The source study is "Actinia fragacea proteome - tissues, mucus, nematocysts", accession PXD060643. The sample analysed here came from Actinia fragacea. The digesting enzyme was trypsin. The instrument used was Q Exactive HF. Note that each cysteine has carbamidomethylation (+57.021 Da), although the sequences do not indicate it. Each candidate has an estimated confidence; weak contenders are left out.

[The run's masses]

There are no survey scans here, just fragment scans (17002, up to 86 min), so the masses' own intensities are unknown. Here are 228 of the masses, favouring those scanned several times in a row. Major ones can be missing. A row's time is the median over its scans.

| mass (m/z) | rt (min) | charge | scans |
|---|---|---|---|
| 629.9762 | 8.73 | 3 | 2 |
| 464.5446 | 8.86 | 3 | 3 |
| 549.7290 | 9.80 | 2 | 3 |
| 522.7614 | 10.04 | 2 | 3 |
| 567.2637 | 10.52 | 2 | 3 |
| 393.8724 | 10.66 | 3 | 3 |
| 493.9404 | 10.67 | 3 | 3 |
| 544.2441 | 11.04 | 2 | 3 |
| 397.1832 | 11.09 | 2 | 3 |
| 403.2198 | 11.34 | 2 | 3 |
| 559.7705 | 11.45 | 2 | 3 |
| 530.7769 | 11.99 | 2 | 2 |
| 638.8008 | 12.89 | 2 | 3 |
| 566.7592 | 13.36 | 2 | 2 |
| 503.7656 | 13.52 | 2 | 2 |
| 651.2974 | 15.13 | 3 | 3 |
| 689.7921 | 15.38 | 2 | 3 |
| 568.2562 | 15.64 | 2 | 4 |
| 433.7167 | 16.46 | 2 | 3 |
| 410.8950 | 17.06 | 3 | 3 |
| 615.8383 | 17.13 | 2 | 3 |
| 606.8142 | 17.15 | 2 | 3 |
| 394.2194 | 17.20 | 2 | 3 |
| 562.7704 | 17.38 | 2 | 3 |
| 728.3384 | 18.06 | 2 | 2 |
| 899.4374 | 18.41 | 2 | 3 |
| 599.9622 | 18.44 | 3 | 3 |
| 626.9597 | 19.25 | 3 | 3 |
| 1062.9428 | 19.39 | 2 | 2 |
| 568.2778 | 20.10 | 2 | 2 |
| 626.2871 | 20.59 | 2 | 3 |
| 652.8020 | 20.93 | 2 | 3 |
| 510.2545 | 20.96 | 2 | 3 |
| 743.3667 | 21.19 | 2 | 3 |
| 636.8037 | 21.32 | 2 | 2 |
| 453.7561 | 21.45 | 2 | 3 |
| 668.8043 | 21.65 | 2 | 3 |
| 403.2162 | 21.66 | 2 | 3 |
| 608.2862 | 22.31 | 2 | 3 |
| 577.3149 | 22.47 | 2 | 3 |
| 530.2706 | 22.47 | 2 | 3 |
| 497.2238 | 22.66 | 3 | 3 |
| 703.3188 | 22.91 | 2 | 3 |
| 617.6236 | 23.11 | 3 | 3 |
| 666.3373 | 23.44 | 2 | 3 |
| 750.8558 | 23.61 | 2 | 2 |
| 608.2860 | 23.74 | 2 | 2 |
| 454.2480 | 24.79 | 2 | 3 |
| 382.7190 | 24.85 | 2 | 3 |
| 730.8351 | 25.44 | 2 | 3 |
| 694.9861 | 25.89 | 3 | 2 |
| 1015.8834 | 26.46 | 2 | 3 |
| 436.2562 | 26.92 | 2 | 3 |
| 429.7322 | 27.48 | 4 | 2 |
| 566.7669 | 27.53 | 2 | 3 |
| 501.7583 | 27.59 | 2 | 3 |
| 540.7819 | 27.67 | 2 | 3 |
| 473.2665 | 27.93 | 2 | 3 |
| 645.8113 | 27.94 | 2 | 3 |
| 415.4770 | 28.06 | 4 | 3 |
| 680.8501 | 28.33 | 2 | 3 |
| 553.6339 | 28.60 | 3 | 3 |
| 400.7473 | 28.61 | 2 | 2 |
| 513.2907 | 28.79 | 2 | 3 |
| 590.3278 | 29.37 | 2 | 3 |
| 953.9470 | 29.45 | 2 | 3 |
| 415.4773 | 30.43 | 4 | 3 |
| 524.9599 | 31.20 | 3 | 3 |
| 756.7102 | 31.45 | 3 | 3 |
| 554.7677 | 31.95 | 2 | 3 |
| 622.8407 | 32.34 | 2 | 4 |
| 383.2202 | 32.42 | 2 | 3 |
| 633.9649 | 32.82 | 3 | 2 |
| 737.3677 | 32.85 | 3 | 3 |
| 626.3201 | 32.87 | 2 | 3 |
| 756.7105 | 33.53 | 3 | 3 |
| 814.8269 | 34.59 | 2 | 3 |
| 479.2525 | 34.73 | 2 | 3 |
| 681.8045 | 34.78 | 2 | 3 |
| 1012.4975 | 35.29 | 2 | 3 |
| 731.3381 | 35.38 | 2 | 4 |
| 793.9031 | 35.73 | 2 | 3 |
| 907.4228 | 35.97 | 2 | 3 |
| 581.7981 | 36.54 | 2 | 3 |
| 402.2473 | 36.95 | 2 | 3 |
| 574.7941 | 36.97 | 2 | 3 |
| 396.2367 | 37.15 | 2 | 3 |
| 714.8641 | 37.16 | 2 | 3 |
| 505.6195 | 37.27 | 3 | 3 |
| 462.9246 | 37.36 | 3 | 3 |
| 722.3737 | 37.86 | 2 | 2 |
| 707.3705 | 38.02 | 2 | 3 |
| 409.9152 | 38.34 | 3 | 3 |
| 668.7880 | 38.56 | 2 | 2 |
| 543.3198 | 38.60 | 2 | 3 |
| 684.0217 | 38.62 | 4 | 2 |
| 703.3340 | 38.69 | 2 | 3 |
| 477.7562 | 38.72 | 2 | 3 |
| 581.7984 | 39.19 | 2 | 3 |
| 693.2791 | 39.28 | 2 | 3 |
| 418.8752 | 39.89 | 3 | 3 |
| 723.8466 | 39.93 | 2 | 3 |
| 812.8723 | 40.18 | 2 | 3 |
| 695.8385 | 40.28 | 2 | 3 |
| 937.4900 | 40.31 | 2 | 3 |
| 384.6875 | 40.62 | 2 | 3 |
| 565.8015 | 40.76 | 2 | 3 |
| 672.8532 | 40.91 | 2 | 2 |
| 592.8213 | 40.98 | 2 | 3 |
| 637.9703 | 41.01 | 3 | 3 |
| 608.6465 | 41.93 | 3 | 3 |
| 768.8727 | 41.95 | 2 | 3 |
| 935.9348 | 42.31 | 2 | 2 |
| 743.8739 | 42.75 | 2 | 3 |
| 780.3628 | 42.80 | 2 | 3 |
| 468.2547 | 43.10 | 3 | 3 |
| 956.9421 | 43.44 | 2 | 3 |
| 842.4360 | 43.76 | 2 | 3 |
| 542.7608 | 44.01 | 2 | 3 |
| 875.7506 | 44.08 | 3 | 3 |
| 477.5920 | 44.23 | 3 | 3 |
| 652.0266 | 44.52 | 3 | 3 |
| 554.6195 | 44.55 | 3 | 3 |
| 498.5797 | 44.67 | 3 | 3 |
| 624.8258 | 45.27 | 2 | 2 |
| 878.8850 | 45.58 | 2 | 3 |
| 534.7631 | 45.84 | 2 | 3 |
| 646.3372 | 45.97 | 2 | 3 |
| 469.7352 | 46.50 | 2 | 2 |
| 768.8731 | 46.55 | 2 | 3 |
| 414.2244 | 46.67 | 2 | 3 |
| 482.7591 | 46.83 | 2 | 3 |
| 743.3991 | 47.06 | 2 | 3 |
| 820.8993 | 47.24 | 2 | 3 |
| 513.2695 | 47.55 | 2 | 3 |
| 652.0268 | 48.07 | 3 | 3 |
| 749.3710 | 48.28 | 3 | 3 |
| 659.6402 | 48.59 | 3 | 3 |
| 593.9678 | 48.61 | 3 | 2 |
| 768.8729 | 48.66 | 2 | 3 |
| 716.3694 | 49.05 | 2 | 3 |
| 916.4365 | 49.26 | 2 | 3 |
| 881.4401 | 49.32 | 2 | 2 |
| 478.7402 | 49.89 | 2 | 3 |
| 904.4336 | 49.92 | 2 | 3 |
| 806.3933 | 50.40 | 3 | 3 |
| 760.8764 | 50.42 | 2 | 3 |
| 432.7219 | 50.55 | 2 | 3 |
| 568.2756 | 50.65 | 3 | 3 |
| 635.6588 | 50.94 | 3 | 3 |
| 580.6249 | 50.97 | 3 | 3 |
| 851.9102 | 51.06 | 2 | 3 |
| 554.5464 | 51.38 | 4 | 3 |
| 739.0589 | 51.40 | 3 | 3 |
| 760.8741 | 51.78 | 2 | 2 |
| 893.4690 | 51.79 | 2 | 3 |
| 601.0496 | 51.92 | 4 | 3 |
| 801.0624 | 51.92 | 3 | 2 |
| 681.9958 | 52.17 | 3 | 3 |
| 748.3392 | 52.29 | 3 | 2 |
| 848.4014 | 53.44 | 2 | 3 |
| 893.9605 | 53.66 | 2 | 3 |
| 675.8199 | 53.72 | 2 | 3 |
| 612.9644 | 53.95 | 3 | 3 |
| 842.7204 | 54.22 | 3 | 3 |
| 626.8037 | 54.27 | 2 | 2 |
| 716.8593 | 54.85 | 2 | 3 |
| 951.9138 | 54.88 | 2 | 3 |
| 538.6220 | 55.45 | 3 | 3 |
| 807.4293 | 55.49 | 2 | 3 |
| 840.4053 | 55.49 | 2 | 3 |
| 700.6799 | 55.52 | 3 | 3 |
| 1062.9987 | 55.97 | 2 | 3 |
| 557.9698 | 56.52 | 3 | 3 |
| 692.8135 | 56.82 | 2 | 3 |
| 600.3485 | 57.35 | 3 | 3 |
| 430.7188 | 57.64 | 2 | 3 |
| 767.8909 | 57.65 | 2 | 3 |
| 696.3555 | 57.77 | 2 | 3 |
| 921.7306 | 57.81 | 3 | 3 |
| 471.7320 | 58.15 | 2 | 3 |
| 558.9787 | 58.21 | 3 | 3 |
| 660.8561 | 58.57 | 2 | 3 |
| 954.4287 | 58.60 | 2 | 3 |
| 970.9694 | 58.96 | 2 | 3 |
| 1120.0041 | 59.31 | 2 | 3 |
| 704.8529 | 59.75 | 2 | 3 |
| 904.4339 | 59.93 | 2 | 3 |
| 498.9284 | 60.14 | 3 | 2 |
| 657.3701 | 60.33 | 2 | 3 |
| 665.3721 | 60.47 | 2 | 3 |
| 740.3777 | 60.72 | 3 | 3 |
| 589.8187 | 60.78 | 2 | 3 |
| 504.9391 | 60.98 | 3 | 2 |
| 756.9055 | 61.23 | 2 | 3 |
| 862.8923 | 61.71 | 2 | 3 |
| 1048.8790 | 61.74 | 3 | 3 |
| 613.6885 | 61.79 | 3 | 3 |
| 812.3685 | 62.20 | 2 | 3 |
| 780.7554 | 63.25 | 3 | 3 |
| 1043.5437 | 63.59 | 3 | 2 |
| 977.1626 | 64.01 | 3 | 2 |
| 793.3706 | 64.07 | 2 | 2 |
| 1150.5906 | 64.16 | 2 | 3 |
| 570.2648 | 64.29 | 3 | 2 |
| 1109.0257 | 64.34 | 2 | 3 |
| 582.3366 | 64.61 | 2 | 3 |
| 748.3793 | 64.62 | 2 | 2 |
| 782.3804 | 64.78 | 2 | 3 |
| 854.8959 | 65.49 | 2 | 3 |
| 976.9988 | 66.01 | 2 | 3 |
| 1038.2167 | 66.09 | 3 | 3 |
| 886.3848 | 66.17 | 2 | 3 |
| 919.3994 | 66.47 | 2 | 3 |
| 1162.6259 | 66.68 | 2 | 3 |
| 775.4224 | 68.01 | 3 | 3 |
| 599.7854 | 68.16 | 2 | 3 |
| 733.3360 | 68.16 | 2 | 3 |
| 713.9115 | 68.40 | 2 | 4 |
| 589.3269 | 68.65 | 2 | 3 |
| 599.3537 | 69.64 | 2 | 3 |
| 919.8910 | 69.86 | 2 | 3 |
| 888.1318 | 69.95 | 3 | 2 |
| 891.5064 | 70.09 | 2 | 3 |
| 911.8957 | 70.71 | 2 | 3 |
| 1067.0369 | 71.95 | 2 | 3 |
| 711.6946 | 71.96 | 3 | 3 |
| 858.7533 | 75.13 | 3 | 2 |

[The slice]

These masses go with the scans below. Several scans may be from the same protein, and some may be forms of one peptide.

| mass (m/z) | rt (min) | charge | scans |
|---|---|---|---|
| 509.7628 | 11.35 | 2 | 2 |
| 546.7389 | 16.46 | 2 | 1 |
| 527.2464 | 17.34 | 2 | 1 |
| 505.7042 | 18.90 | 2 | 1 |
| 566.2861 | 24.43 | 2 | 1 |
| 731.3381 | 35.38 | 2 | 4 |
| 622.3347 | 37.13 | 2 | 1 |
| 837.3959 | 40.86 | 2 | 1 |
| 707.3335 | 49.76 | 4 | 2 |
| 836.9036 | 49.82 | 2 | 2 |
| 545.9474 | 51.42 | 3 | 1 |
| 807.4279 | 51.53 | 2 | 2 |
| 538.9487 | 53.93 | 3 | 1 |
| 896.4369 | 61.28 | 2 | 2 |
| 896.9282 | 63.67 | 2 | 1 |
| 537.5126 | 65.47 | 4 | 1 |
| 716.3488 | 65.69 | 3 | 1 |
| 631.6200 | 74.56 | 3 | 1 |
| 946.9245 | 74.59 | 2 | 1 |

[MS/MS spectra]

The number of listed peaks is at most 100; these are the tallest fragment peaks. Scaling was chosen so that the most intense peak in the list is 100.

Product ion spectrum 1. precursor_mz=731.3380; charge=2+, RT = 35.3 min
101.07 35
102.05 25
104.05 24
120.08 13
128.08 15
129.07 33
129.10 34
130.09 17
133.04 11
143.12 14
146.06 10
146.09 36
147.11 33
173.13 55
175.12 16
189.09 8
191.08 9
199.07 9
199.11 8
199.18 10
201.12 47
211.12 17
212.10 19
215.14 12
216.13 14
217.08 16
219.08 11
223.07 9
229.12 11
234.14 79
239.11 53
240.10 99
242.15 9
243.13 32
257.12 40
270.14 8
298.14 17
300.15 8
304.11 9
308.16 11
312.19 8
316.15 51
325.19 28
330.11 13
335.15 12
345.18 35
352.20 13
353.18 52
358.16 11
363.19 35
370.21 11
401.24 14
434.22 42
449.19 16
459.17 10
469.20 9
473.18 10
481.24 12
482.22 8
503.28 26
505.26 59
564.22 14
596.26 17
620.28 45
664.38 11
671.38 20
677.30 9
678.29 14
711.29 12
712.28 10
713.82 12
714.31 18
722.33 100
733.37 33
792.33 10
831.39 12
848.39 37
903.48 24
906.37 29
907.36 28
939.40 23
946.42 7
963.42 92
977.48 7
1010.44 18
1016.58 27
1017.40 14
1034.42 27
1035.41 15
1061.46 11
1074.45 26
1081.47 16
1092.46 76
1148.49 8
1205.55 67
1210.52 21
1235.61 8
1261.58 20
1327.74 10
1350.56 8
Fragment ions:
- a1, 101.07
- imm. E, 102.05
- y1-H2O, 129.10
- y1-NH3, 130.09
- y1, 147.11
- int(ES-CO), 189.09
- int(ES-H2O), 199.07
- int(DL-CO), 201.12
- int(LE-CO), 215.14
- y2-H2O, 216.13
- int(ES), 217.08
- int(DL), 229.12
- y2, 234.14
- b2-H2O, 239.11
- b2-NH3, 240.10
- int(QL), 242.15
- int(LE), 243.13
- b2, 257.12
- int(LDA), 300.15
- y3-H2O, 345.18
- b3-H2O, 352.20
- b3-NH3, 353.18
- int(LED), 358.16
- y3, 363.19
- b3, 370.21
- y4, 434.22
- int(DDLD), 459.17
- int(LEDD), 473.18
- b4-H2O, 481.24
- y5, 505.26
- b5-H2O, 596.26
- y6, 620.28
- b6-H2O, 711.29
- b6-NH3, 712.28
- precursor-H2O++, 722.33
- y7, 733.37
- y8, 848.39
- b8-H2O, 939.40
- y9, 963.42
- b9-H2O, 1010.44
- y10-H2O, 1074.45
- b10-H2O, 1081.47
- y10, 1092.46
- y11, 1205.55
- b11-H2O, 1210.52
First choice: QQLEDDLDAAESK
Posterior probability: 99%

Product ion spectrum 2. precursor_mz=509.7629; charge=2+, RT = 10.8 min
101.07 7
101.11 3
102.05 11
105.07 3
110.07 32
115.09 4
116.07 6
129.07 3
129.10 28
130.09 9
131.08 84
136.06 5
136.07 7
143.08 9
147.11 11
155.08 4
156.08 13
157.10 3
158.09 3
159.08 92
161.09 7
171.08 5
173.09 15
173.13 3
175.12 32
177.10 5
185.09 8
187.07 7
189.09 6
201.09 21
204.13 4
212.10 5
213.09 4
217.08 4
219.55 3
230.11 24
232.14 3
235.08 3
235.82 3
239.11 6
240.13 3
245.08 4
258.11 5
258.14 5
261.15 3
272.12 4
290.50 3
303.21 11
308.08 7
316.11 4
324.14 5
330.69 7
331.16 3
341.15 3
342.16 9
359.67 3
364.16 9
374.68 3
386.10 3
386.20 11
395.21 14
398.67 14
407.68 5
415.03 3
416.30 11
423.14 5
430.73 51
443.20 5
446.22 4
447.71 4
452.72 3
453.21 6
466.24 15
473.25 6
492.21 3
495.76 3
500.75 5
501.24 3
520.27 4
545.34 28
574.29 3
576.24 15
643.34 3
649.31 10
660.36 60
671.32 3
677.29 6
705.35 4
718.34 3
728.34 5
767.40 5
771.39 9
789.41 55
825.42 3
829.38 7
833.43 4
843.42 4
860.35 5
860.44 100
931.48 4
Fragment ions:
- imm. K, 101.11
- imm. E, 102.05
- int(AA-CO), 115.09
- a2, 131.08
- int(AA), 143.08
- y1-NH3, 158.09
- b2, 159.08
- int(AE-CO), 173.09
- y1, 175.12
- int(AE), 201.09
- b3-H2O, 212.10
- int(ED-CO), 217.08
- b3, 230.11
- int(ED), 245.08
- int(AAE), 272.12
- y2, 303.21
- int(AED), 316.11
- y5++, 330.69
- y6-H2O++, 386.20
- y6++, 395.21
- y3, 416.30
- y7++, 430.73
- y8++, 466.24
- precursor-H2O++, 500.75
- precursor-NH3++, 501.24
- y4, 545.34
- y5-NH3, 643.34
- y5, 660.36
- y6-H2O, 771.39
- y6, 789.41
- y7-NH3, 843.42
- y7, 860.44
- y8, 931.48
First choice: SAAEDELKR
Posterior probability: 99%

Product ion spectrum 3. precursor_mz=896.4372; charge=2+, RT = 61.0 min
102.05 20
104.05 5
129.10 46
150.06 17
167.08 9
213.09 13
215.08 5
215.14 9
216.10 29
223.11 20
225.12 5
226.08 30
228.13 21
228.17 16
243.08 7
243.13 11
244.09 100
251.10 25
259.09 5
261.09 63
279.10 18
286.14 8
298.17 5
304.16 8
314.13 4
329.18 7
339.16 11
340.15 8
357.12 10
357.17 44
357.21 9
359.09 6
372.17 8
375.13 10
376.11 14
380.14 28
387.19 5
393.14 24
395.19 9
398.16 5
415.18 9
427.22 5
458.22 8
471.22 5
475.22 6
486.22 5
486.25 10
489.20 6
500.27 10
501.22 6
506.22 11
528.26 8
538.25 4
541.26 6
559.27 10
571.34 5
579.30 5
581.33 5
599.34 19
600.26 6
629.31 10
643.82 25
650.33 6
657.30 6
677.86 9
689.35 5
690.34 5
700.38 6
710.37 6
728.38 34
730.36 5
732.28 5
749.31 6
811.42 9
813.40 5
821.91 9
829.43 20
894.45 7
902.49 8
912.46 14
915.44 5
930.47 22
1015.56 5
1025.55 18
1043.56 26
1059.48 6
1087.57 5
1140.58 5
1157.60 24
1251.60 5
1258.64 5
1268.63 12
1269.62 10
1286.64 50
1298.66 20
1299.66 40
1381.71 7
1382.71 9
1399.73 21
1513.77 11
Fragment ions:
- imm. E, 102.05
- imm. M, 104.05
- y1, 150.06
- int(TL), 215.14
- int(NE-CO), 216.10
- int(EL-H2O), 225.12
- int(NE-H2O), 226.08
- int(LN), 228.13
- b2, 228.17
- int(EL), 243.13
- int(NE), 244.09
- int(EE), 259.09
- y2-H2O, 261.09
- y2, 279.10
- int(TLN), 329.18
- int(LNE-H2O), 339.16
- int(LNE), 357.17
- b3, 357.21
- int(EEL), 372.17
- y3-H2O, 375.13
- y3-NH3, 376.11
- int(KEE), 387.19
- y3, 393.14
- int(TLNE), 458.22
- int(NELN), 471.22
- int(ELNE), 486.22
- b4, 486.25
- y4-NH3, 489.20
- int(KEEL), 500.27
- int(EELE), 501.22
- y4, 506.22
- a5, 571.34
- b10++, 579.30
- b5-H2O, 581.33
- b5, 599.34
- b11++, 643.82
- a6, 700.38
- b6-H2O, 710.37
- b6, 728.38
- y6-NH3, 732.28
- y6, 749.31
- b7-H2O, 811.42
- b14-NH3++, 813.40
- b14++, 821.91
- b7, 829.43
- b8-H2O, 912.46
- b8, 930.47
- a9, 1015.56
- b9-H2O, 1025.55
- b9, 1043.56
- b10-NH3, 1140.58
- b10, 1157.60
- a11, 1258.64
- b11-H2O, 1268.63
- b11-NH3, 1269.62
- b11, 1286.64
- b12-H2O, 1381.71
- b12-NH3, 1382.71
- b12, 1399.73
- b13, 1513.77
First choice: VKEELETTLNELNEM
Posterior probability: 98%

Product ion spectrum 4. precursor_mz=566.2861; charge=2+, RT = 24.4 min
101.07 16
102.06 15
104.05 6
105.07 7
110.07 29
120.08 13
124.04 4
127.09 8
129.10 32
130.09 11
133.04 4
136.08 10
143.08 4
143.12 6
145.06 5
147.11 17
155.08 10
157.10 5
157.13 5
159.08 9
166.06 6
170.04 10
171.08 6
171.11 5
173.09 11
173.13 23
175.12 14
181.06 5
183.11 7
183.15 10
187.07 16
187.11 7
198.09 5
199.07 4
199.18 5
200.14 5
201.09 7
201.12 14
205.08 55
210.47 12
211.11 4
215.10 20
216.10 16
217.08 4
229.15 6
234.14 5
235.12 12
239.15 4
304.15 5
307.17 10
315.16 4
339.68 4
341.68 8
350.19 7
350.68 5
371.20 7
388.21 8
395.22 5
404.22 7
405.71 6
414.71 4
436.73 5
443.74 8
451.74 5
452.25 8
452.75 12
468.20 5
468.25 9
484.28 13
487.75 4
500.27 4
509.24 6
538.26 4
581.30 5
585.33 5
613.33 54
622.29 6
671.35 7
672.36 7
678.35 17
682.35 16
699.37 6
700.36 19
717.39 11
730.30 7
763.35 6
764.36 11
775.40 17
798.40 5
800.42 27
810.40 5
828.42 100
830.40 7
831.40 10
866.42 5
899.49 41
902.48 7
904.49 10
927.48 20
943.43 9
Fragment ions:
- imm. Q, 101.07
- imm. E, 102.06
- y2-H2O, 187.07
- y2, 205.08
- b2-NH3, 239.15
- y3, 304.15
- b5++, 307.17
- int(SQV), 315.16
- b6-H2O++, 341.68
- b6++, 350.68
- b3, 371.20
- b7-H2O++, 405.71
- b7++, 414.71
- b4, 484.28
- a5, 585.33
- b5, 613.33
- b6-H2O, 682.35
- b6, 700.36
- a7, 800.42
- b7-H2O, 810.40
- b7, 828.42
- a8, 899.49
- b8, 927.48
First choice: VRDLESQVDA
Posterior probability: 99%

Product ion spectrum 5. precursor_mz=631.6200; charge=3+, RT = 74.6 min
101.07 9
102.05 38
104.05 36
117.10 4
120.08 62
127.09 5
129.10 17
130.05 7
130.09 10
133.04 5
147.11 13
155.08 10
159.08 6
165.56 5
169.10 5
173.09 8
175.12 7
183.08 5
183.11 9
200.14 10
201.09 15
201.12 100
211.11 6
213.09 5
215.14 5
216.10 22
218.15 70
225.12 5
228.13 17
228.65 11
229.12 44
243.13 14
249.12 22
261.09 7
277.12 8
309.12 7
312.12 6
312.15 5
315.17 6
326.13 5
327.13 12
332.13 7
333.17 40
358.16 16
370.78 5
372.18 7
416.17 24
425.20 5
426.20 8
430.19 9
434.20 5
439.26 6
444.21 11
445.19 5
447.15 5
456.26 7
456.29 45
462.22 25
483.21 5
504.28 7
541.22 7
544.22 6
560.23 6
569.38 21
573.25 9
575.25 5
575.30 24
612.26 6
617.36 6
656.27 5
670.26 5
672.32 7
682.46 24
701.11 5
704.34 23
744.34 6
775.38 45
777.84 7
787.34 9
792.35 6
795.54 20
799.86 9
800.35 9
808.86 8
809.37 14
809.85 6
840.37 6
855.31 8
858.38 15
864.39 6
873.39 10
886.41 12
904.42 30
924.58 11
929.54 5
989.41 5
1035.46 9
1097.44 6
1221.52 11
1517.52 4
Fragment ions:
- imm. Q, 101.07
- imm. E, 102.05
- imm. M, 104.05
- y1-H2O, 129.10
- y1-NH3, 130.09
- y1, 147.11
- int(EA-CO), 173.09
- int(EA-H2O), 183.08
- y2-H2O, 200.14
- int(EA), 201.09
- a2, 201.12
- b2-H2O, 211.11
- int(LE-CO), 215.14
- int(SQ), 216.10
- y2, 218.15
- int(LE-H2O), 225.12
- int(QV), 228.13
- b2, 229.12
- int(LE), 243.13
- int(ME), 261.09
- y3-H2O, 315.17
- int(AME), 332.13
- y3, 333.17
- b3, 358.16
- int(SQVD), 430.19
- y4-H2O, 444.21
- b4, 445.19
- int(DAME), 447.15
- y4, 462.22
- b5, 573.25
- y5, 575.30
- b6, 672.32
- y6, 704.34
- y7, 775.38
- b7, 787.34
- b8-H2O, 840.37
- b8, 858.38
- y8-H2O, 886.41
- y8, 904.42
- b9, 989.41
- y9, 1035.46
- y11, 1221.52
First choice: DLESQVDAMEAELEN[+0.9840]AK
Posterior probability: 99%

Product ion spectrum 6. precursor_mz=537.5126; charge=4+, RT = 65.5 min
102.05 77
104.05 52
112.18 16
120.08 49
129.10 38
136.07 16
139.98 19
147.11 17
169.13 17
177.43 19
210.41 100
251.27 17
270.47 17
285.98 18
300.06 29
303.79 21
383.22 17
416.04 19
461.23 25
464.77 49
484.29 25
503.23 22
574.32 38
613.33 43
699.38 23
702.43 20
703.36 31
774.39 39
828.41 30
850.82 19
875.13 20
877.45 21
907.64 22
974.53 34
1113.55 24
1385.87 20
Relative to scan 4, the neutral mass is about 1015.46 Da heavier. Recurring here: that scan's b4, b5 and b7.
Fragment ions:
- imm. E, 102.05
- imm. M, 104.05
- b2-NH3++, 120.08
- y1-H2O, 129.10
- y1, 147.11
- y4, 461.23
- b4, 484.29
- y5, 574.32
- b5, 613.33
- y6, 703.36
- y7, 774.39
- b7, 828.41
- b10, 1113.55
First choice: VRDLESQVDAMEAELENAK
Posterior probability: 99%

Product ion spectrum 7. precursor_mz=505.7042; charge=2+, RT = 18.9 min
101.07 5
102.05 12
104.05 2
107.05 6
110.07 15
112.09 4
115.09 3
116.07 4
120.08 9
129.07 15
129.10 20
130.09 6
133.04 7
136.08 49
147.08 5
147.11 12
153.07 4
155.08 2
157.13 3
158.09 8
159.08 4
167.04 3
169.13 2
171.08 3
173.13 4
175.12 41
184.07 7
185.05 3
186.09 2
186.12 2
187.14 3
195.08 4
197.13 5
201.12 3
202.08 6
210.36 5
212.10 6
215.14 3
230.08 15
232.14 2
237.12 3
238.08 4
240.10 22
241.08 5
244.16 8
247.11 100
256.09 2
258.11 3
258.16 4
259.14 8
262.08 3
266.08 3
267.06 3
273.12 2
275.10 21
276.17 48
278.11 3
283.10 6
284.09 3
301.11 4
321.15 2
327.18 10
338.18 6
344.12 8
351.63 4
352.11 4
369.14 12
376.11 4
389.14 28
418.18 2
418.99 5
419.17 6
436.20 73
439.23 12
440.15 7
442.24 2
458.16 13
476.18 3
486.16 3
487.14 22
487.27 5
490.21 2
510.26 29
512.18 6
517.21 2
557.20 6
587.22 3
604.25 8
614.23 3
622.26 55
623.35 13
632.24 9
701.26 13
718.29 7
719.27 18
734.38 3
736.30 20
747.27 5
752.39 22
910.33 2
Fragment ions:
- imm. Q, 101.07
- imm. R-NH3, 112.09
- imm. C(cam), 133.04
- imm. Y, 136.08
- y1-NH3, 158.09
- y1, 175.12
- int(ND-CO), 202.08
- int(ND), 230.08
- a2, 247.11
- y2-H2O, 258.16
- y2-NH3, 259.14
- int(CT), 262.08
- b2, 275.10
- y2, 276.17
- int(YN), 278.11
- int(NDA), 301.11
- b3, 389.14
- y3-H2O, 418.18
- y3-NH3, 419.17
- y3, 436.20
- b4-H2O, 486.16
- b4-NH3, 487.14
- y4-NH3, 490.21
- b5-H2O, 557.20
- y5-H2O, 604.25
- y5, 622.26
- y6-H2O, 718.29
- y6-NH3, 719.27
- y6, 736.30
First choice: [-17.0265]-QYNDACTR
Posterior probability: 99%

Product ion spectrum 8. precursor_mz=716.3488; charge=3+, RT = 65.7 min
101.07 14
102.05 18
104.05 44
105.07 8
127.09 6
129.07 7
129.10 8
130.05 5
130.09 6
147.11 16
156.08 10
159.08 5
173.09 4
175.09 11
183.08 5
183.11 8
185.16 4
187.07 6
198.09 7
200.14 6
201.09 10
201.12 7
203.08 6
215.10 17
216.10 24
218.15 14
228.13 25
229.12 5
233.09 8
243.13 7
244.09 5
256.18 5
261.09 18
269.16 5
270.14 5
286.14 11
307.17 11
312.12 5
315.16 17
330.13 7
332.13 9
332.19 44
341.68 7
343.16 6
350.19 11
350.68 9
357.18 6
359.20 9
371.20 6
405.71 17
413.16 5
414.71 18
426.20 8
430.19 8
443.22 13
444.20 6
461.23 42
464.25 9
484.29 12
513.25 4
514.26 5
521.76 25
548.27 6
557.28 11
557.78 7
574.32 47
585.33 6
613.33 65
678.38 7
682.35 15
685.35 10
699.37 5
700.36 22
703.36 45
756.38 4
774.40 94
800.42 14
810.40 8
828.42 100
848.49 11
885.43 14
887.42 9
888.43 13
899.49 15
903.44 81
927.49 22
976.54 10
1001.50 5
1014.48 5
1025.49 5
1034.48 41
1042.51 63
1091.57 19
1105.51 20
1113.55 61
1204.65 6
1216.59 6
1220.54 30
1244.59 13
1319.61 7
The same neutral mass as scan 6, in a different charge state and at about the same time. Shared peaks include scan 6's b5, b7, b10, y1, y4, y5, y6 and y7.
Fragment ions:
- imm. Q, 101.07
- imm. E, 102.05
- imm. M, 104.05
- y1-H2O, 129.10
- y1-NH3, 130.09
- y1, 147.11
- int(DA-CO), 159.08
- int(EA-CO), 173.09
- int(AM-CO), 175.09
- int(EA-H2O), 183.08
- int(DA), 187.07
- int(SQ-H2O), 198.09
- y2-H2O, 200.14
- int(EA), 201.09
- y2-NH3, 201.12
- int(AM), 203.08
- int(VD), 215.10
- int(SQ), 216.10
- y2, 218.15
- int(QV), 228.13
- int(DL), 229.12
- int(ME-CO), 233.09
- int(LE), 243.13
- int(EN), 244.09
- b2, 256.18
- int(ME), 261.09
- int(VDA), 286.14
- b5++, 307.17
- int(EAE-H2O), 312.12
- y3-NH3, 315.16
- int(EAE), 330.13
- int(AME), 332.13
- y3, 332.19
- b6-H2O++, 341.68
- int(QVD), 343.16
- b6++, 350.68
- int(LEN), 357.18
- b3, 371.20
- b7-H2O++, 405.71
- b7++, 414.71
- int(SQVD), 430.19
- y4-H2O, 443.22
- y4-NH3, 444.20
- y4, 461.23
- b8++, 464.25
- b4, 484.29
- b9-NH3++, 513.25
- int(RDLE), 514.26
- b9++, 521.76
- b10-H2O++, 548.27
- y5, 574.32
- a5, 585.33
- b5, 613.33
- b6-H2O, 682.35
- y6-H2O, 685.35
- b6, 700.36
- y6, 703.36
- y7-H2O, 756.38
- y7, 774.40
- a7, 800.42
- b7-H2O, 810.40
- b7, 828.42
- y8-H2O, 885.43
- a8, 899.49
- y8, 903.44
- b8, 927.49
- b9-NH3, 1025.49
- y9, 1034.48
- b9, 1042.51
- y10, 1105.51
- b10, 1113.55
- a11, 1216.59
- y11, 1220.54
- b11, 1244.59
- y12, 1319.61
First choice: VRDLESQVDAMEAELENAK
Posterior probability: 99%

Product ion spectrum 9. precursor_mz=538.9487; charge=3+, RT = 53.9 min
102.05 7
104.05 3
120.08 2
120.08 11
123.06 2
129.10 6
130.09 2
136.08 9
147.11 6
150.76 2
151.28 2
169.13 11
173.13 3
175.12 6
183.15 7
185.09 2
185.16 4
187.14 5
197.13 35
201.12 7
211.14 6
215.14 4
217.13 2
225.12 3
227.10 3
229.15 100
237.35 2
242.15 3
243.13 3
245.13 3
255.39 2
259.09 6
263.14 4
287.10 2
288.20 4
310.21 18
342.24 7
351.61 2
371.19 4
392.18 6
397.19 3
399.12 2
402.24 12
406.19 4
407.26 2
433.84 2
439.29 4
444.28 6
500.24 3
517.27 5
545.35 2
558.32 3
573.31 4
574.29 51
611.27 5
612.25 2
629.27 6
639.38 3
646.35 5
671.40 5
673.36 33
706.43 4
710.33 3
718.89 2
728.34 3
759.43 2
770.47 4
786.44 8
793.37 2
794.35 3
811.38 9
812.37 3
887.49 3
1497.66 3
Fragment ions:
- imm. E, 102.05
- y1, 175.12
- b2-NH3, 225.12
- b2, 242.15
- int(GN[+0.9840]N), 287.10
- y2, 288.20
- b3, 371.19
- y3, 402.24
- b4, 500.24
- y4, 517.27
- y5, 574.29
- b5-H2O, 611.27
- b5-NH3, 612.25
- b5, 629.27
- y6, 673.36
- b6-H2O, 710.33
- b6, 728.34
- y7, 786.44
- b7-H2O, 811.38
- y8, 887.49
First choice: QLEEEVTLVGN[+0.9840]NLR
Posterior probability: 98%

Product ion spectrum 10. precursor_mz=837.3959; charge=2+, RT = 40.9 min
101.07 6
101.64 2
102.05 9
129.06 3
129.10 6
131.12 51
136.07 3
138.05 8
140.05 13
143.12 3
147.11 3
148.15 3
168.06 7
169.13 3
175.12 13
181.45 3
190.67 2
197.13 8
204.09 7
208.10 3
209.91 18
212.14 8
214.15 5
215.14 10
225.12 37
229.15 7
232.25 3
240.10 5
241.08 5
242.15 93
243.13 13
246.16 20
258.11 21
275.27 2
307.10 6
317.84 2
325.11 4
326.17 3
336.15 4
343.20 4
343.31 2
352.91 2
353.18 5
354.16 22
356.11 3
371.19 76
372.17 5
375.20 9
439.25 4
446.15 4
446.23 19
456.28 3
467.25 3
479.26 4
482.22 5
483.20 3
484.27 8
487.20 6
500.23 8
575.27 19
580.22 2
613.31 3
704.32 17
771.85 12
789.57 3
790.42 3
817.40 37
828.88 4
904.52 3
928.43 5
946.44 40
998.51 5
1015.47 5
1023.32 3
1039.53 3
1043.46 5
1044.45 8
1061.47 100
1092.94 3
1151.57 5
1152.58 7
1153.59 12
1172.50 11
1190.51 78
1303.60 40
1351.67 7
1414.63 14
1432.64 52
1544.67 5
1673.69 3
Fragment ions:
- imm. Q, 101.07
- imm. E, 102.05
- y1, 175.12
- a2, 214.15
- int(EL-CO), 215.14
- b2-NH3, 225.12
- int(QE-H2O), 240.10
- b2, 242.15
- int(EL), 243.13
- y2, 246.16
- int(QE), 258.11
- a3, 343.20
- b3-H2O, 353.18
- b3-NH3, 354.16
- b3, 371.19
- int(ELE), 372.17
- y3, 375.20
- y4, 446.23
- a4, 456.28
- b4-NH3, 467.25
- b4, 484.27
- int(ELEN[+0.9840]), 487.20
- int(QELE), 500.23
- y5, 575.27
- b5, 613.31
- y6, 704.32
- y13-H2O++, 771.85
- y7, 817.40
- precursor-NH3++, 828.88
- y8-H2O, 928.43
- y8, 946.44
- y9-H2O, 1043.46
- y9-NH3, 1044.45
- y9, 1061.47
- y10-H2O, 1172.50
- y10, 1190.51
- y11, 1303.60
- y12-H2O, 1414.63
- y12, 1432.64
First choice: LQELEN[+0.9840]ELEEAEAR
Posterior probability: 99%

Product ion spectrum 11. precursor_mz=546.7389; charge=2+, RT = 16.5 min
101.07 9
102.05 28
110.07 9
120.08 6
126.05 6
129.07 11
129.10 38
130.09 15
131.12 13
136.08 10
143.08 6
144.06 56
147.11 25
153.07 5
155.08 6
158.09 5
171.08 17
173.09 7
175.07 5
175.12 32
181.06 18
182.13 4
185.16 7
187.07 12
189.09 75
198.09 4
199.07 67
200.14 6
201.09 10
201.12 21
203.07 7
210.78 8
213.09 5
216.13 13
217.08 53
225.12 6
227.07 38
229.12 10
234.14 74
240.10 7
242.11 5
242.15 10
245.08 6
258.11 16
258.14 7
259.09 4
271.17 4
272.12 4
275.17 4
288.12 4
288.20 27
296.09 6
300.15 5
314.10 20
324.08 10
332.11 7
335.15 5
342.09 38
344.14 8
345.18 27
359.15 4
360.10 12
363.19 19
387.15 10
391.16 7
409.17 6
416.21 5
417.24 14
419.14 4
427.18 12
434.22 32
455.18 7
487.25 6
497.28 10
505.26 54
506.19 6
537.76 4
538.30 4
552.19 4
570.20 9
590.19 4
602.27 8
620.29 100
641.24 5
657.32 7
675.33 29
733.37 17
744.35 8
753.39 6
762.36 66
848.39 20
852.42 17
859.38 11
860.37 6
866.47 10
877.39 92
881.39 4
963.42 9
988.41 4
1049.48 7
Relative to scan 1, this peptide measures about 369.20 Da lighter. The peaks in common include that scan's y2, y3, y4, y5, y6, y7, y8 and y9.
Fragment ions:
- a1, 102.05
- y1-H2O, 129.10
- y1-NH3, 130.09
- y1, 147.11
- y2-H2O, 216.13
- a2, 217.08
- b2-H2O, 227.07
- y2, 234.14
- b2, 245.08
- int(DAA), 258.11
- int(AAE), 272.12
- int(AES), 288.12
- int(LDA), 300.15
- a3, 332.11
- b3-H2O, 342.09
- int(DDL), 344.14
- y3-H2O, 345.18
- int(AAES), 359.15
- b3, 360.10
- y3, 363.19
- int(DAAE), 387.15
- y4-H2O, 416.21
- y4, 434.22
- b4-H2O, 455.18
- y5-H2O, 487.25
- y5, 505.26
- b5-H2O, 570.20
- y6-H2O, 602.27
- y6, 620.29
- b6-H2O, 641.24
- y7, 733.37
- y8, 848.39
- y9, 963.42
First choice: EDDLDAAESK
Posterior probability: 99%

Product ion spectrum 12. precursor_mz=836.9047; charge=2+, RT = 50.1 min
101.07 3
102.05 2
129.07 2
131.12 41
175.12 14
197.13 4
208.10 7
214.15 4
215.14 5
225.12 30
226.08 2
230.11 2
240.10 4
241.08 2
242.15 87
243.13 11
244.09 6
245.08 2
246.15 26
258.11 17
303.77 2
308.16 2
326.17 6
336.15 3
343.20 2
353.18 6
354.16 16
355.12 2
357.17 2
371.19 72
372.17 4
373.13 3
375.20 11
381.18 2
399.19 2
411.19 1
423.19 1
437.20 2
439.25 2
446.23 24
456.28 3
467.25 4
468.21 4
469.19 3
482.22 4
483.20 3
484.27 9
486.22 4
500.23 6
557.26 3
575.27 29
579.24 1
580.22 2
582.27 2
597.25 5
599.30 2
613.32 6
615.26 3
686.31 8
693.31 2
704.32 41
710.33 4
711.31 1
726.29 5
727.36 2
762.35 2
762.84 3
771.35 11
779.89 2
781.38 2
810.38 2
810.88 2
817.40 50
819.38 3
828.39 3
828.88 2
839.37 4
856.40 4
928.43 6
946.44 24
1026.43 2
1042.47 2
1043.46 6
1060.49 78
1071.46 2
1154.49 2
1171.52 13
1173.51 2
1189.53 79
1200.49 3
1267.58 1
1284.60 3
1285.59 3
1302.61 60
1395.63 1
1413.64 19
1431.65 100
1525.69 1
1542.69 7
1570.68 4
Compared with scan 10, this peptide measures about 0.98 Da lighter. Shared peaks include scan 10's y1, y2, y3, y4, y5, y6, y7 and y8. Shifted by that mass: scan 10's y9 to 1060.49, y10 to 1189.53, y11 to 1302.61, y12 to 1431.65.
Fragment ions:
- imm. Q, 101.07
- imm. E, 102.05
- y1, 175.12
- a2, 214.15
- int(EL-CO), 215.14
- b2-NH3, 225.12
- int(EN-H2O), 226.08
- int(QE-CO), 230.11
- int(QE-H2O), 240.10
- b2, 242.15
- int(EL), 243.13
- int(EN), 244.09
- y2, 246.15
- int(QE), 258.11
- a3, 343.20
- b3-H2O, 353.18
- b3-NH3, 354.16
- int(ENE-H2O), 355.12
- int(LEN), 357.17
- b3, 371.19
- int(ELE), 372.17
- int(ENE), 373.13
- y3, 375.20
- y4, 446.23
- a4, 456.28
- b4-NH3, 467.25
- b4, 484.27
- int(ELEN), 486.22
- int(QELE), 500.23
- y5-H2O, 557.26
- y5, 575.27
- b5, 613.32
- y6-H2O, 686.31
- y6, 704.32
- b6-NH3, 710.33
- b6, 727.36
- y13-H2O++, 771.35
- y7, 817.40
- precursor-NH3++, 828.39
- b7-NH3, 839.37
- b7, 856.40
- y8-H2O, 928.43
- y8, 946.44
- y9-H2O, 1042.47
- y9-NH3, 1043.46
- y9, 1060.49
- y10-H2O, 1171.52
- y10, 1189.53
- y11-H2O, 1284.60
- y11-NH3, 1285.59
- y11, 1302.61
- y12-H2O, 1413.64
- y12, 1431.65
- y13-NH3, 1542.69
First choice: LQELENELEEAEAR
Posterior probability: 99%

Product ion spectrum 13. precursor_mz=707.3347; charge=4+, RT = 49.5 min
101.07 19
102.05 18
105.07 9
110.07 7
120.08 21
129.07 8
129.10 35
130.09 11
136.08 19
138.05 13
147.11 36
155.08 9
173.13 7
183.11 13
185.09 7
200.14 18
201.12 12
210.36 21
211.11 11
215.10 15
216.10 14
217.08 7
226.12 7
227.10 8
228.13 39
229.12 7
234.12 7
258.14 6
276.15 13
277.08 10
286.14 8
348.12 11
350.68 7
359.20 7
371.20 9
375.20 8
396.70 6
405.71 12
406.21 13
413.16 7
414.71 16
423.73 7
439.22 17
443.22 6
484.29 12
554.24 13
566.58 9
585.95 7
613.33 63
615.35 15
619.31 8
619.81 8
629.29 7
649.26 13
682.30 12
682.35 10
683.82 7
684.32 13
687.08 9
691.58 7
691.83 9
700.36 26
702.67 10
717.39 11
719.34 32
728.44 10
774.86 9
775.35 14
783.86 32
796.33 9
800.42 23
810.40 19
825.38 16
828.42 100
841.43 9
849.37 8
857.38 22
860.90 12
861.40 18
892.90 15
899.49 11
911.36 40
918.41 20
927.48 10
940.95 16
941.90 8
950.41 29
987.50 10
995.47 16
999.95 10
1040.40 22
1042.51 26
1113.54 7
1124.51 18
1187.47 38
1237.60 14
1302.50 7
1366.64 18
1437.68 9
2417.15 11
Relative to scan 8, the neutral mass is about 679.29 Da heavier. The peaks in common include that scan's b6, b6++, b7, b7++, b8, b9, b10 and y1.
Fragment ions:
- imm. Q, 101.07
- imm. E, 102.05
- b2-NH3++, 120.08
- y1-H2O, 129.10
- y1-NH3, 130.09
- imm. Y, 136.08
- y1, 147.11
- y3-H2O++, 211.11
- y2-H2O, 258.14
- y2, 276.15
- int(VDA), 286.14
- int(AM[+15.9949]E), 348.12
- b6++, 350.68
- b3, 371.20
- b7-H2O++, 405.71
- b7-H2O++ M+1, 406.21
- b7++, 414.71
- y3, 439.22
- b4, 484.29
- b5, 613.33
- b6-H2O, 682.35
- b6, 700.36
- y13-NH3++, 775.35
- a7, 800.42
- b7, 828.42
- a8, 899.49
- b8, 927.48
- b9, 1042.51
- b10, 1113.54
First choice: VRDLESQVDAM[+15.9949]EAELEN[+0.9840]AKLEYEK
Posterior probability: 80%

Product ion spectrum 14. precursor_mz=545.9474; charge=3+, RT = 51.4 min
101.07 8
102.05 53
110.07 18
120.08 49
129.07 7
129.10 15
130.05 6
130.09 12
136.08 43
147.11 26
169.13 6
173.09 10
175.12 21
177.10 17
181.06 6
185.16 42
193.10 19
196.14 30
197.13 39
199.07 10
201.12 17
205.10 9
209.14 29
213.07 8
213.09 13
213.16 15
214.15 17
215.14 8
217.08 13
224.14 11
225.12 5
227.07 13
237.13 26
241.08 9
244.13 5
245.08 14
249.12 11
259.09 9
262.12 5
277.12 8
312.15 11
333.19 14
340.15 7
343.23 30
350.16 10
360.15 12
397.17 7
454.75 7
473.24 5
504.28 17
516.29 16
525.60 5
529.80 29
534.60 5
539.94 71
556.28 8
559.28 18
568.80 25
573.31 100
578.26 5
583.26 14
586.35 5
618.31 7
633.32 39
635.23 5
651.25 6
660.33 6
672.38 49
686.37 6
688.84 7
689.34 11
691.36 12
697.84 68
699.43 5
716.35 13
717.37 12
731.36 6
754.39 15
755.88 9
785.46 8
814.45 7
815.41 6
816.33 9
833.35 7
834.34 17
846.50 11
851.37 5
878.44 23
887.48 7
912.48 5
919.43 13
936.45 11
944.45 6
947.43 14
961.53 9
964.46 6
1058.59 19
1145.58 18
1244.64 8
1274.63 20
Fragment ions:
- a1, 101.07
- imm. E, 102.05
- y1, 175.12
- a2, 214.15
- b2-H2O, 224.14
- b2-NH3, 225.12
- y4, 516.29
- precursor-H2O+++, 539.94
- y5-NH3, 556.28
- y10++, 568.80
- y5, 573.31
- y11++, 633.32
- b5, 651.25
- y6, 672.38
- y12-H2O++, 688.84
- y12-H2O++ M+1, 689.34
- y12++, 697.84
- y13++, 754.39
- y7, 785.46
- b7-NH3, 834.34
- b7, 851.37
- b8-NH3, 947.43
- b8, 964.46
First choice: QLEEEVTLVGNNLR with a sodium ion in place of a proton (+21.982 Da) (unlocalised)
Posterior probability: 90%
Runners-up: EDIGYPDFIKDPVK - 5%

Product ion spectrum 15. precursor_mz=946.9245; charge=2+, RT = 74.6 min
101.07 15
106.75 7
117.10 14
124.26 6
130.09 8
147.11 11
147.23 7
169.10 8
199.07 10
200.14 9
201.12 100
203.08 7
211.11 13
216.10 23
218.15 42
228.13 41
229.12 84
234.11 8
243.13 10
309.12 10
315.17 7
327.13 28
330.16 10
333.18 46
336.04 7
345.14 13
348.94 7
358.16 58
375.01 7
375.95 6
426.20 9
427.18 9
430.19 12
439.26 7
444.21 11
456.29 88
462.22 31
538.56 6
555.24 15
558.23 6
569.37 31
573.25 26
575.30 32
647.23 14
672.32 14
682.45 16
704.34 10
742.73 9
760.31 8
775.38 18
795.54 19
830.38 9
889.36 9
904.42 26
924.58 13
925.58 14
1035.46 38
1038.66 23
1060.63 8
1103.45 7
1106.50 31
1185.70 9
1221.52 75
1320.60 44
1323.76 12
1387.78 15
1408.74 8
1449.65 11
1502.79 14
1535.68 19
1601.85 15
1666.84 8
The same neutral mass as scan 5, in a different charge state and at about the same time. Recurring here: that scan's y3, y4, y5, y6, y7, y8, y9 and y11.
Fragment ions:
- imm. Q, 101.07
- y1-NH3, 130.09
- y1, 147.11
- y2-H2O, 200.14
- a2, 201.12
- int(AM), 203.08
- b2-H2O, 211.11
- int(SQ), 216.10
- y2, 218.15
- int(QV), 228.13
- b2, 229.12
- int(LE), 243.13
- y3-H2O, 315.17
- int(ESQ-H2O), 327.13
- a3, 330.16
- y3, 333.18
- int(ESQ), 345.14
- b3, 358.16
- b4-H2O, 427.18
- int(SQVD), 430.19
- y4-H2O, 444.21
- y4, 462.22
- b5-H2O, 555.24
- b5, 573.25
- y5, 575.30
- b6, 672.32
- y6, 704.34
- y7, 775.38
- y8, 904.42
- y9, 1035.46
- y10, 1106.50
- y11, 1221.52
- y12, 1320.60
- y14, 1535.68
First choice: DLESQVDAMEAELEN[+0.9840]AK
Posterior probability: 99%

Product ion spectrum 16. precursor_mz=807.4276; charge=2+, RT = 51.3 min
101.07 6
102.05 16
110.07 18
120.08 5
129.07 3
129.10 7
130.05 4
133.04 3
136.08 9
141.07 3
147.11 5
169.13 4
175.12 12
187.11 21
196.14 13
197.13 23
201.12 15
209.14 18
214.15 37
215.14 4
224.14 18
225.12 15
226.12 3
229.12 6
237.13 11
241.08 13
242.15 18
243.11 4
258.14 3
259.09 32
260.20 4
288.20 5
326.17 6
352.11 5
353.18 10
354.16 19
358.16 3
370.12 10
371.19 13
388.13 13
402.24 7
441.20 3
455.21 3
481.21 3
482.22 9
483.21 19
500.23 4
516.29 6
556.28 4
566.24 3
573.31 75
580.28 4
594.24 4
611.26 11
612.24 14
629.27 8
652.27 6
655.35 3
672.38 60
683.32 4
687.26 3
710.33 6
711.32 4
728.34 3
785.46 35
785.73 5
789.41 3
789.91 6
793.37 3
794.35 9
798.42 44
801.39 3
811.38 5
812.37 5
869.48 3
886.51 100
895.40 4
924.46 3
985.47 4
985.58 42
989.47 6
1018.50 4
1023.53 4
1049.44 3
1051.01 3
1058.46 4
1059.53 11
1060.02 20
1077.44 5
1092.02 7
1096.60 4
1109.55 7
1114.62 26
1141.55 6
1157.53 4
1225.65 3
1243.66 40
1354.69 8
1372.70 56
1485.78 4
Relative to scan 9, the neutral mass is about 0.98 Da lighter. Recurring here: that scan's b2, b3, b4, b5, b6, y1, y2 and y3. Shifted by that mass: that scan's y4 to 516.29, y5 to 573.31, y6 to 672.38, y7 to 785.46, y8 to 886.51.
Fragment ions:
- a1, 101.07
- imm. E, 102.05
- y1, 175.12
- int(TL-H2O), 197.13
- int(VT), 201.12
- a2, 214.15
- int(TL), 215.14
- b2-H2O, 224.14
- b2-NH3, 225.12
- int(EV), 229.12
- int(EE-H2O), 241.08
- b2, 242.15
- int(EE), 259.09
- y2, 288.20
- b3-H2O, 353.18
- b3-NH3, 354.16
- int(EEV), 358.16
- int(EEE-H2O), 370.12
- b3, 371.19
- int(EEE), 388.13
- y3, 402.24
- b4-H2O, 482.22
- b4-NH3, 483.21
- b4, 500.23
- y4, 516.29
- y5-NH3, 556.28
- y5, 573.31
- b5-H2O, 611.26
- b5-NH3, 612.24
- b5, 629.27
- y6-NH3, 655.35
- y6, 672.38
- b6-H2O, 710.33
- b6-NH3, 711.32
- b6, 728.34
- y7, 785.46
- precursor-H2O++, 798.42
- b7-H2O, 811.38
- b7-NH3, 812.37
- y8-NH3, 869.48
- y8, 886.51
- b8-H2O, 924.46
- y9, 985.58
- b9-H2O, 1023.53
- y10-H2O, 1096.60
- y10, 1114.62
- y11-H2O, 1225.65
- y11, 1243.66
- y12-H2O, 1354.69
- y12, 1372.70
- y13, 1485.78
First choice: QLEEEVTLVGNNLR
Posterior probability: 99%

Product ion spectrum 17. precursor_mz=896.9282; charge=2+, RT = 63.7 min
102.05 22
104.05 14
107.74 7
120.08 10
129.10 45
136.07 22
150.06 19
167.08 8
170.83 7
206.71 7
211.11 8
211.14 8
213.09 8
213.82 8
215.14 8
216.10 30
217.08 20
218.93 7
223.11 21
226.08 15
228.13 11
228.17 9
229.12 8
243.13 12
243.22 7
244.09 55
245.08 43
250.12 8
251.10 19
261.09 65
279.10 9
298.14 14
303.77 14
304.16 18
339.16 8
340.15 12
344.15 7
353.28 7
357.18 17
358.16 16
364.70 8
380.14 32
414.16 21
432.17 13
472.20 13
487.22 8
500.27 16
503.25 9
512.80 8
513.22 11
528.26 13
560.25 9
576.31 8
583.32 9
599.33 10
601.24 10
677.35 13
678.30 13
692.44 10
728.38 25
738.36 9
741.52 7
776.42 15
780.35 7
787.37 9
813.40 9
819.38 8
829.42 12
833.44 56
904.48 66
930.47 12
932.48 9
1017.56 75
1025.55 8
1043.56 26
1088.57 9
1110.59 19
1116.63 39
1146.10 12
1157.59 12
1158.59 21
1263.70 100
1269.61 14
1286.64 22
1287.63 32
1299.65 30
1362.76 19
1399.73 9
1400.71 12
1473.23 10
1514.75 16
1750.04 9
Relative to scan 3, the neutral mass is about 0.98 Da heavier. The peaks in common include scan 3's b7, b8, b9, b10, b11, b12, y1 and y2. Shifted by that mass: that scan's b13 to 1514.75.
Fragment ions:
- imm. E, 102.05
- imm. M, 104.05
- y1, 150.06
- b2-NH3, 211.14
- b2, 228.17
- y2-H2O, 261.09
- y2, 279.10
- b5, 599.33
- b6, 728.38
- b14-H2O++, 813.40
- b7, 829.42
- b8, 930.47
- b9-H2O, 1025.55
- b9, 1043.56
- b10, 1157.59
- b11-NH3, 1269.61
- b11, 1286.64
- b12, 1399.73
- b13, 1514.75
First choice: VKEELETTLNELN[+0.9840]EM
Posterior probability: 55%
Runners-up: VKEELETTLN[+0.9840]ELNEM - 40%

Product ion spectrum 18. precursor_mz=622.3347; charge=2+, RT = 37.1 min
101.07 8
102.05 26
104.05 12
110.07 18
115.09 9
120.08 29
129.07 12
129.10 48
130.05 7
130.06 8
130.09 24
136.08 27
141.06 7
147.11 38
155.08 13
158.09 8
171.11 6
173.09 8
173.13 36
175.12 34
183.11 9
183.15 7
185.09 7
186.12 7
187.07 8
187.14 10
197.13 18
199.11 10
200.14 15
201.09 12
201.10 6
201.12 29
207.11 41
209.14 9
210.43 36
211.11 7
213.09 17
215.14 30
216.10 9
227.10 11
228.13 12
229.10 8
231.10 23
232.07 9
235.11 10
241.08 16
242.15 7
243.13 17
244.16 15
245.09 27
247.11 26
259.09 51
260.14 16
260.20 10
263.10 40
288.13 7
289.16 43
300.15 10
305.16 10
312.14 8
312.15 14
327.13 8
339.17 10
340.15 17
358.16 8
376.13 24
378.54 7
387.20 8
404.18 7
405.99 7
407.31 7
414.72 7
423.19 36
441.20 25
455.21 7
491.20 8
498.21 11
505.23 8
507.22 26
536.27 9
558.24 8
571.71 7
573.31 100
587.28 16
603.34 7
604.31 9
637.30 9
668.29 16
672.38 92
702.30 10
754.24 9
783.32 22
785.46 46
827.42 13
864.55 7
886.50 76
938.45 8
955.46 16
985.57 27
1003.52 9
Relative to scan 16, the neutral mass is about 370.19 Da lighter. Shared peaks include that scan's y1, y5, y6, y7, y8 and y9. Moved by the same mass: scan 16's b5 to 259.09 (b2 here), b6 to 358.16 (b3 here).
Fragment ions:
- a1, 102.05
- y1-NH3, 158.09
- y1, 175.12
- a2, 231.10
- b2-H2O, 241.08
- b2, 259.09
- b3-H2O, 340.15
- b3, 358.16
- b4-H2O, 441.20
- y5, 573.31
- y6, 672.38
- y7, 785.46
- y8, 886.50
- b9-H2O, 938.45
- y9, 985.57
First choice: EEVTLVGNNLR
Posterior probability: 99%

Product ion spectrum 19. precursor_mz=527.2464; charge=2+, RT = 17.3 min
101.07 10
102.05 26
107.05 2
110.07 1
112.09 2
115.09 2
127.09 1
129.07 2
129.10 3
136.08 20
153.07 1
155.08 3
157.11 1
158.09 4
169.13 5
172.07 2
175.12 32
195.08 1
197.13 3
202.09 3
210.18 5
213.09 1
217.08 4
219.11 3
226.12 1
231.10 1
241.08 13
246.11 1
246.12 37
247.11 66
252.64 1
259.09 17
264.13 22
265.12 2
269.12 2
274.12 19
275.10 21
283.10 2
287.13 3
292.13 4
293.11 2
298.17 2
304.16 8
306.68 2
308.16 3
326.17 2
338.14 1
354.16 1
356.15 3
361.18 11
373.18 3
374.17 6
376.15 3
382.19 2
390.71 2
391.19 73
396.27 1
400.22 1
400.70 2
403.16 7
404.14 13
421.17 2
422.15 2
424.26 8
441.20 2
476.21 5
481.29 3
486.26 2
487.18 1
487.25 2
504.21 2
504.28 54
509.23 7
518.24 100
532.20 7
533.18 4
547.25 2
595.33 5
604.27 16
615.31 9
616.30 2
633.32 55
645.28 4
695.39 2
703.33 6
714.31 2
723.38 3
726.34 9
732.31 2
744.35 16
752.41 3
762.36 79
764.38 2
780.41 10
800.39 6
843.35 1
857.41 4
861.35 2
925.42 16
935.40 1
Fragment ions:
- a1, 101.07
- imm. E, 102.05
- imm. R-NH3, 112.09
- imm. Y, 136.08
- y1-H2O, 157.11
- y1-NH3, 158.09
- y1, 175.12
- int(SE), 217.08
- int(EE-CO), 231.10
- int(EE-H2O), 241.08
- y4++, 252.64
- int(EE), 259.09
- a2, 264.13
- int(YE-CO), 265.12
- b2-H2O, 274.12
- b2-NH3, 275.10
- y2-NH3, 287.13
- b2, 292.13
- int(YE), 293.11
- y2, 304.16
- y5-H2O++, 308.16
- y3-H2O, 373.18
- y3-NH3, 374.17
- y3, 391.19
- b3-H2O, 403.16
- b3-NH3, 404.14
- b3, 421.17
- int(YEE), 422.15
- y4-H2O, 486.26
- y4-NH3, 487.25
- y4, 504.28
- precursor-H2O++, 518.24
- b4-H2O, 532.20
- b4-NH3, 533.18
- y5-H2O, 615.31
- y5, 633.32
- b5-H2O, 645.28
- b6-H2O, 732.31
- y6-H2O, 744.35
- y6, 762.36
- b7-H2O, 861.35
- y7, 925.42
First choice: QYEEISER
Posterior probability: 99%

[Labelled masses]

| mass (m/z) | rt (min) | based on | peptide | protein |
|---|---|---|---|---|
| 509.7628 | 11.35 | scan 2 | SAAEDELKR | Tropomyosin-like (A0A6P8IPS3) |
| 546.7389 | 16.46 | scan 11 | EDDLDAAESK | Tropomyosin-like (A0A6P8IPS3) |
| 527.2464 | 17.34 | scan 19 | QYEEISER | Tropomyosin-like (A0A6P8IPS3) |
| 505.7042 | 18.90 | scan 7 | [-17.0265]-QYNDACTR | Tropomyosin-like (A0A6P8IPS3) |
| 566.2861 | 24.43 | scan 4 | VRDLESQVDA | Tropomyosin-like (A0A6P8IPS3) |
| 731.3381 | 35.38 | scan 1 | QQLEDDLDAAESK | Tropomyosin-like (A0A6P8IPS3) |
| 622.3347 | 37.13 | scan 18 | EEVTLVGNNLR | Tropomyosin-like (A0A6P8IPS3) |
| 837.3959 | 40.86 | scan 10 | LQELEN[+0.9840]ELEEAEAR | Tropomyosin-like (A0A6P8IPS3) |
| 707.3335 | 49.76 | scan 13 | VRDLESQVDAM[+15.9949]EAELEN[+0.9840]AKLEYEK (uncertain) | Tropomyosin-like (A0A6P8IPS3), if the peptide is right |
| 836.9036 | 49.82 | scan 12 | LQELENELEEAEAR | Tropomyosin-like (A0A6P8IPS3) |
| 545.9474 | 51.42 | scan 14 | QLEEEVTLVGNNLR plus a sodium ion in place of a proton (+21.982 Da), site not determined | Tropomyosin-like (A0A6P8IPS3) |
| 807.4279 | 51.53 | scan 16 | QLEEEVTLVGNNLR | Tropomyosin-like (A0A6P8IPS3) |
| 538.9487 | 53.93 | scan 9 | QLEEEVTLVGN[+0.9840]NLR | Tropomyosin-like (A0A6P8IPS3) |
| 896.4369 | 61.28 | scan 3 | VKEELETTLNELNEM | Tropomyosin-like (A0A6P8IPS3) |
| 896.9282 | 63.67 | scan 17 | VKEELETTLNELN[+0.9840]EM (site uncertain) | Tropomyosin-like (A0A6P8IPS3) |
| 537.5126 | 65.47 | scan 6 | VRDLESQVDAMEAELENAK | Tropomyosin-like (A0A6P8IPS3) |
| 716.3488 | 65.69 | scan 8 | VRDLESQVDAMEAELENAK | Tropomyosin-like (A0A6P8IPS3) |
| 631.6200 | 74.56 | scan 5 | DLESQVDAMEAELEN[+0.9840]AK | Tropomyosin-like (A0A6P8IPS3) |
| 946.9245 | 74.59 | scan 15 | DLESQVDAMEAELEN[+0.9840]AK | Tropomyosin-like (A0A6P8IPS3) |

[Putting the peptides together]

- Scans 1, 2, 3, 4, 5, 6, 7, 8, 9, 10, 11, 12, 14, 15, 16, 17, 18 and 19: 12 peptides of Tropomyosin-like (LOC116303629, A0A6P8IPS3, Actinia tenebrosa). These scans cover residues 23-31, 51-63, 105-112, 119-140, 150-163, 204-222 and 228-242 of its 242 residues. Scan 13 may belong here too.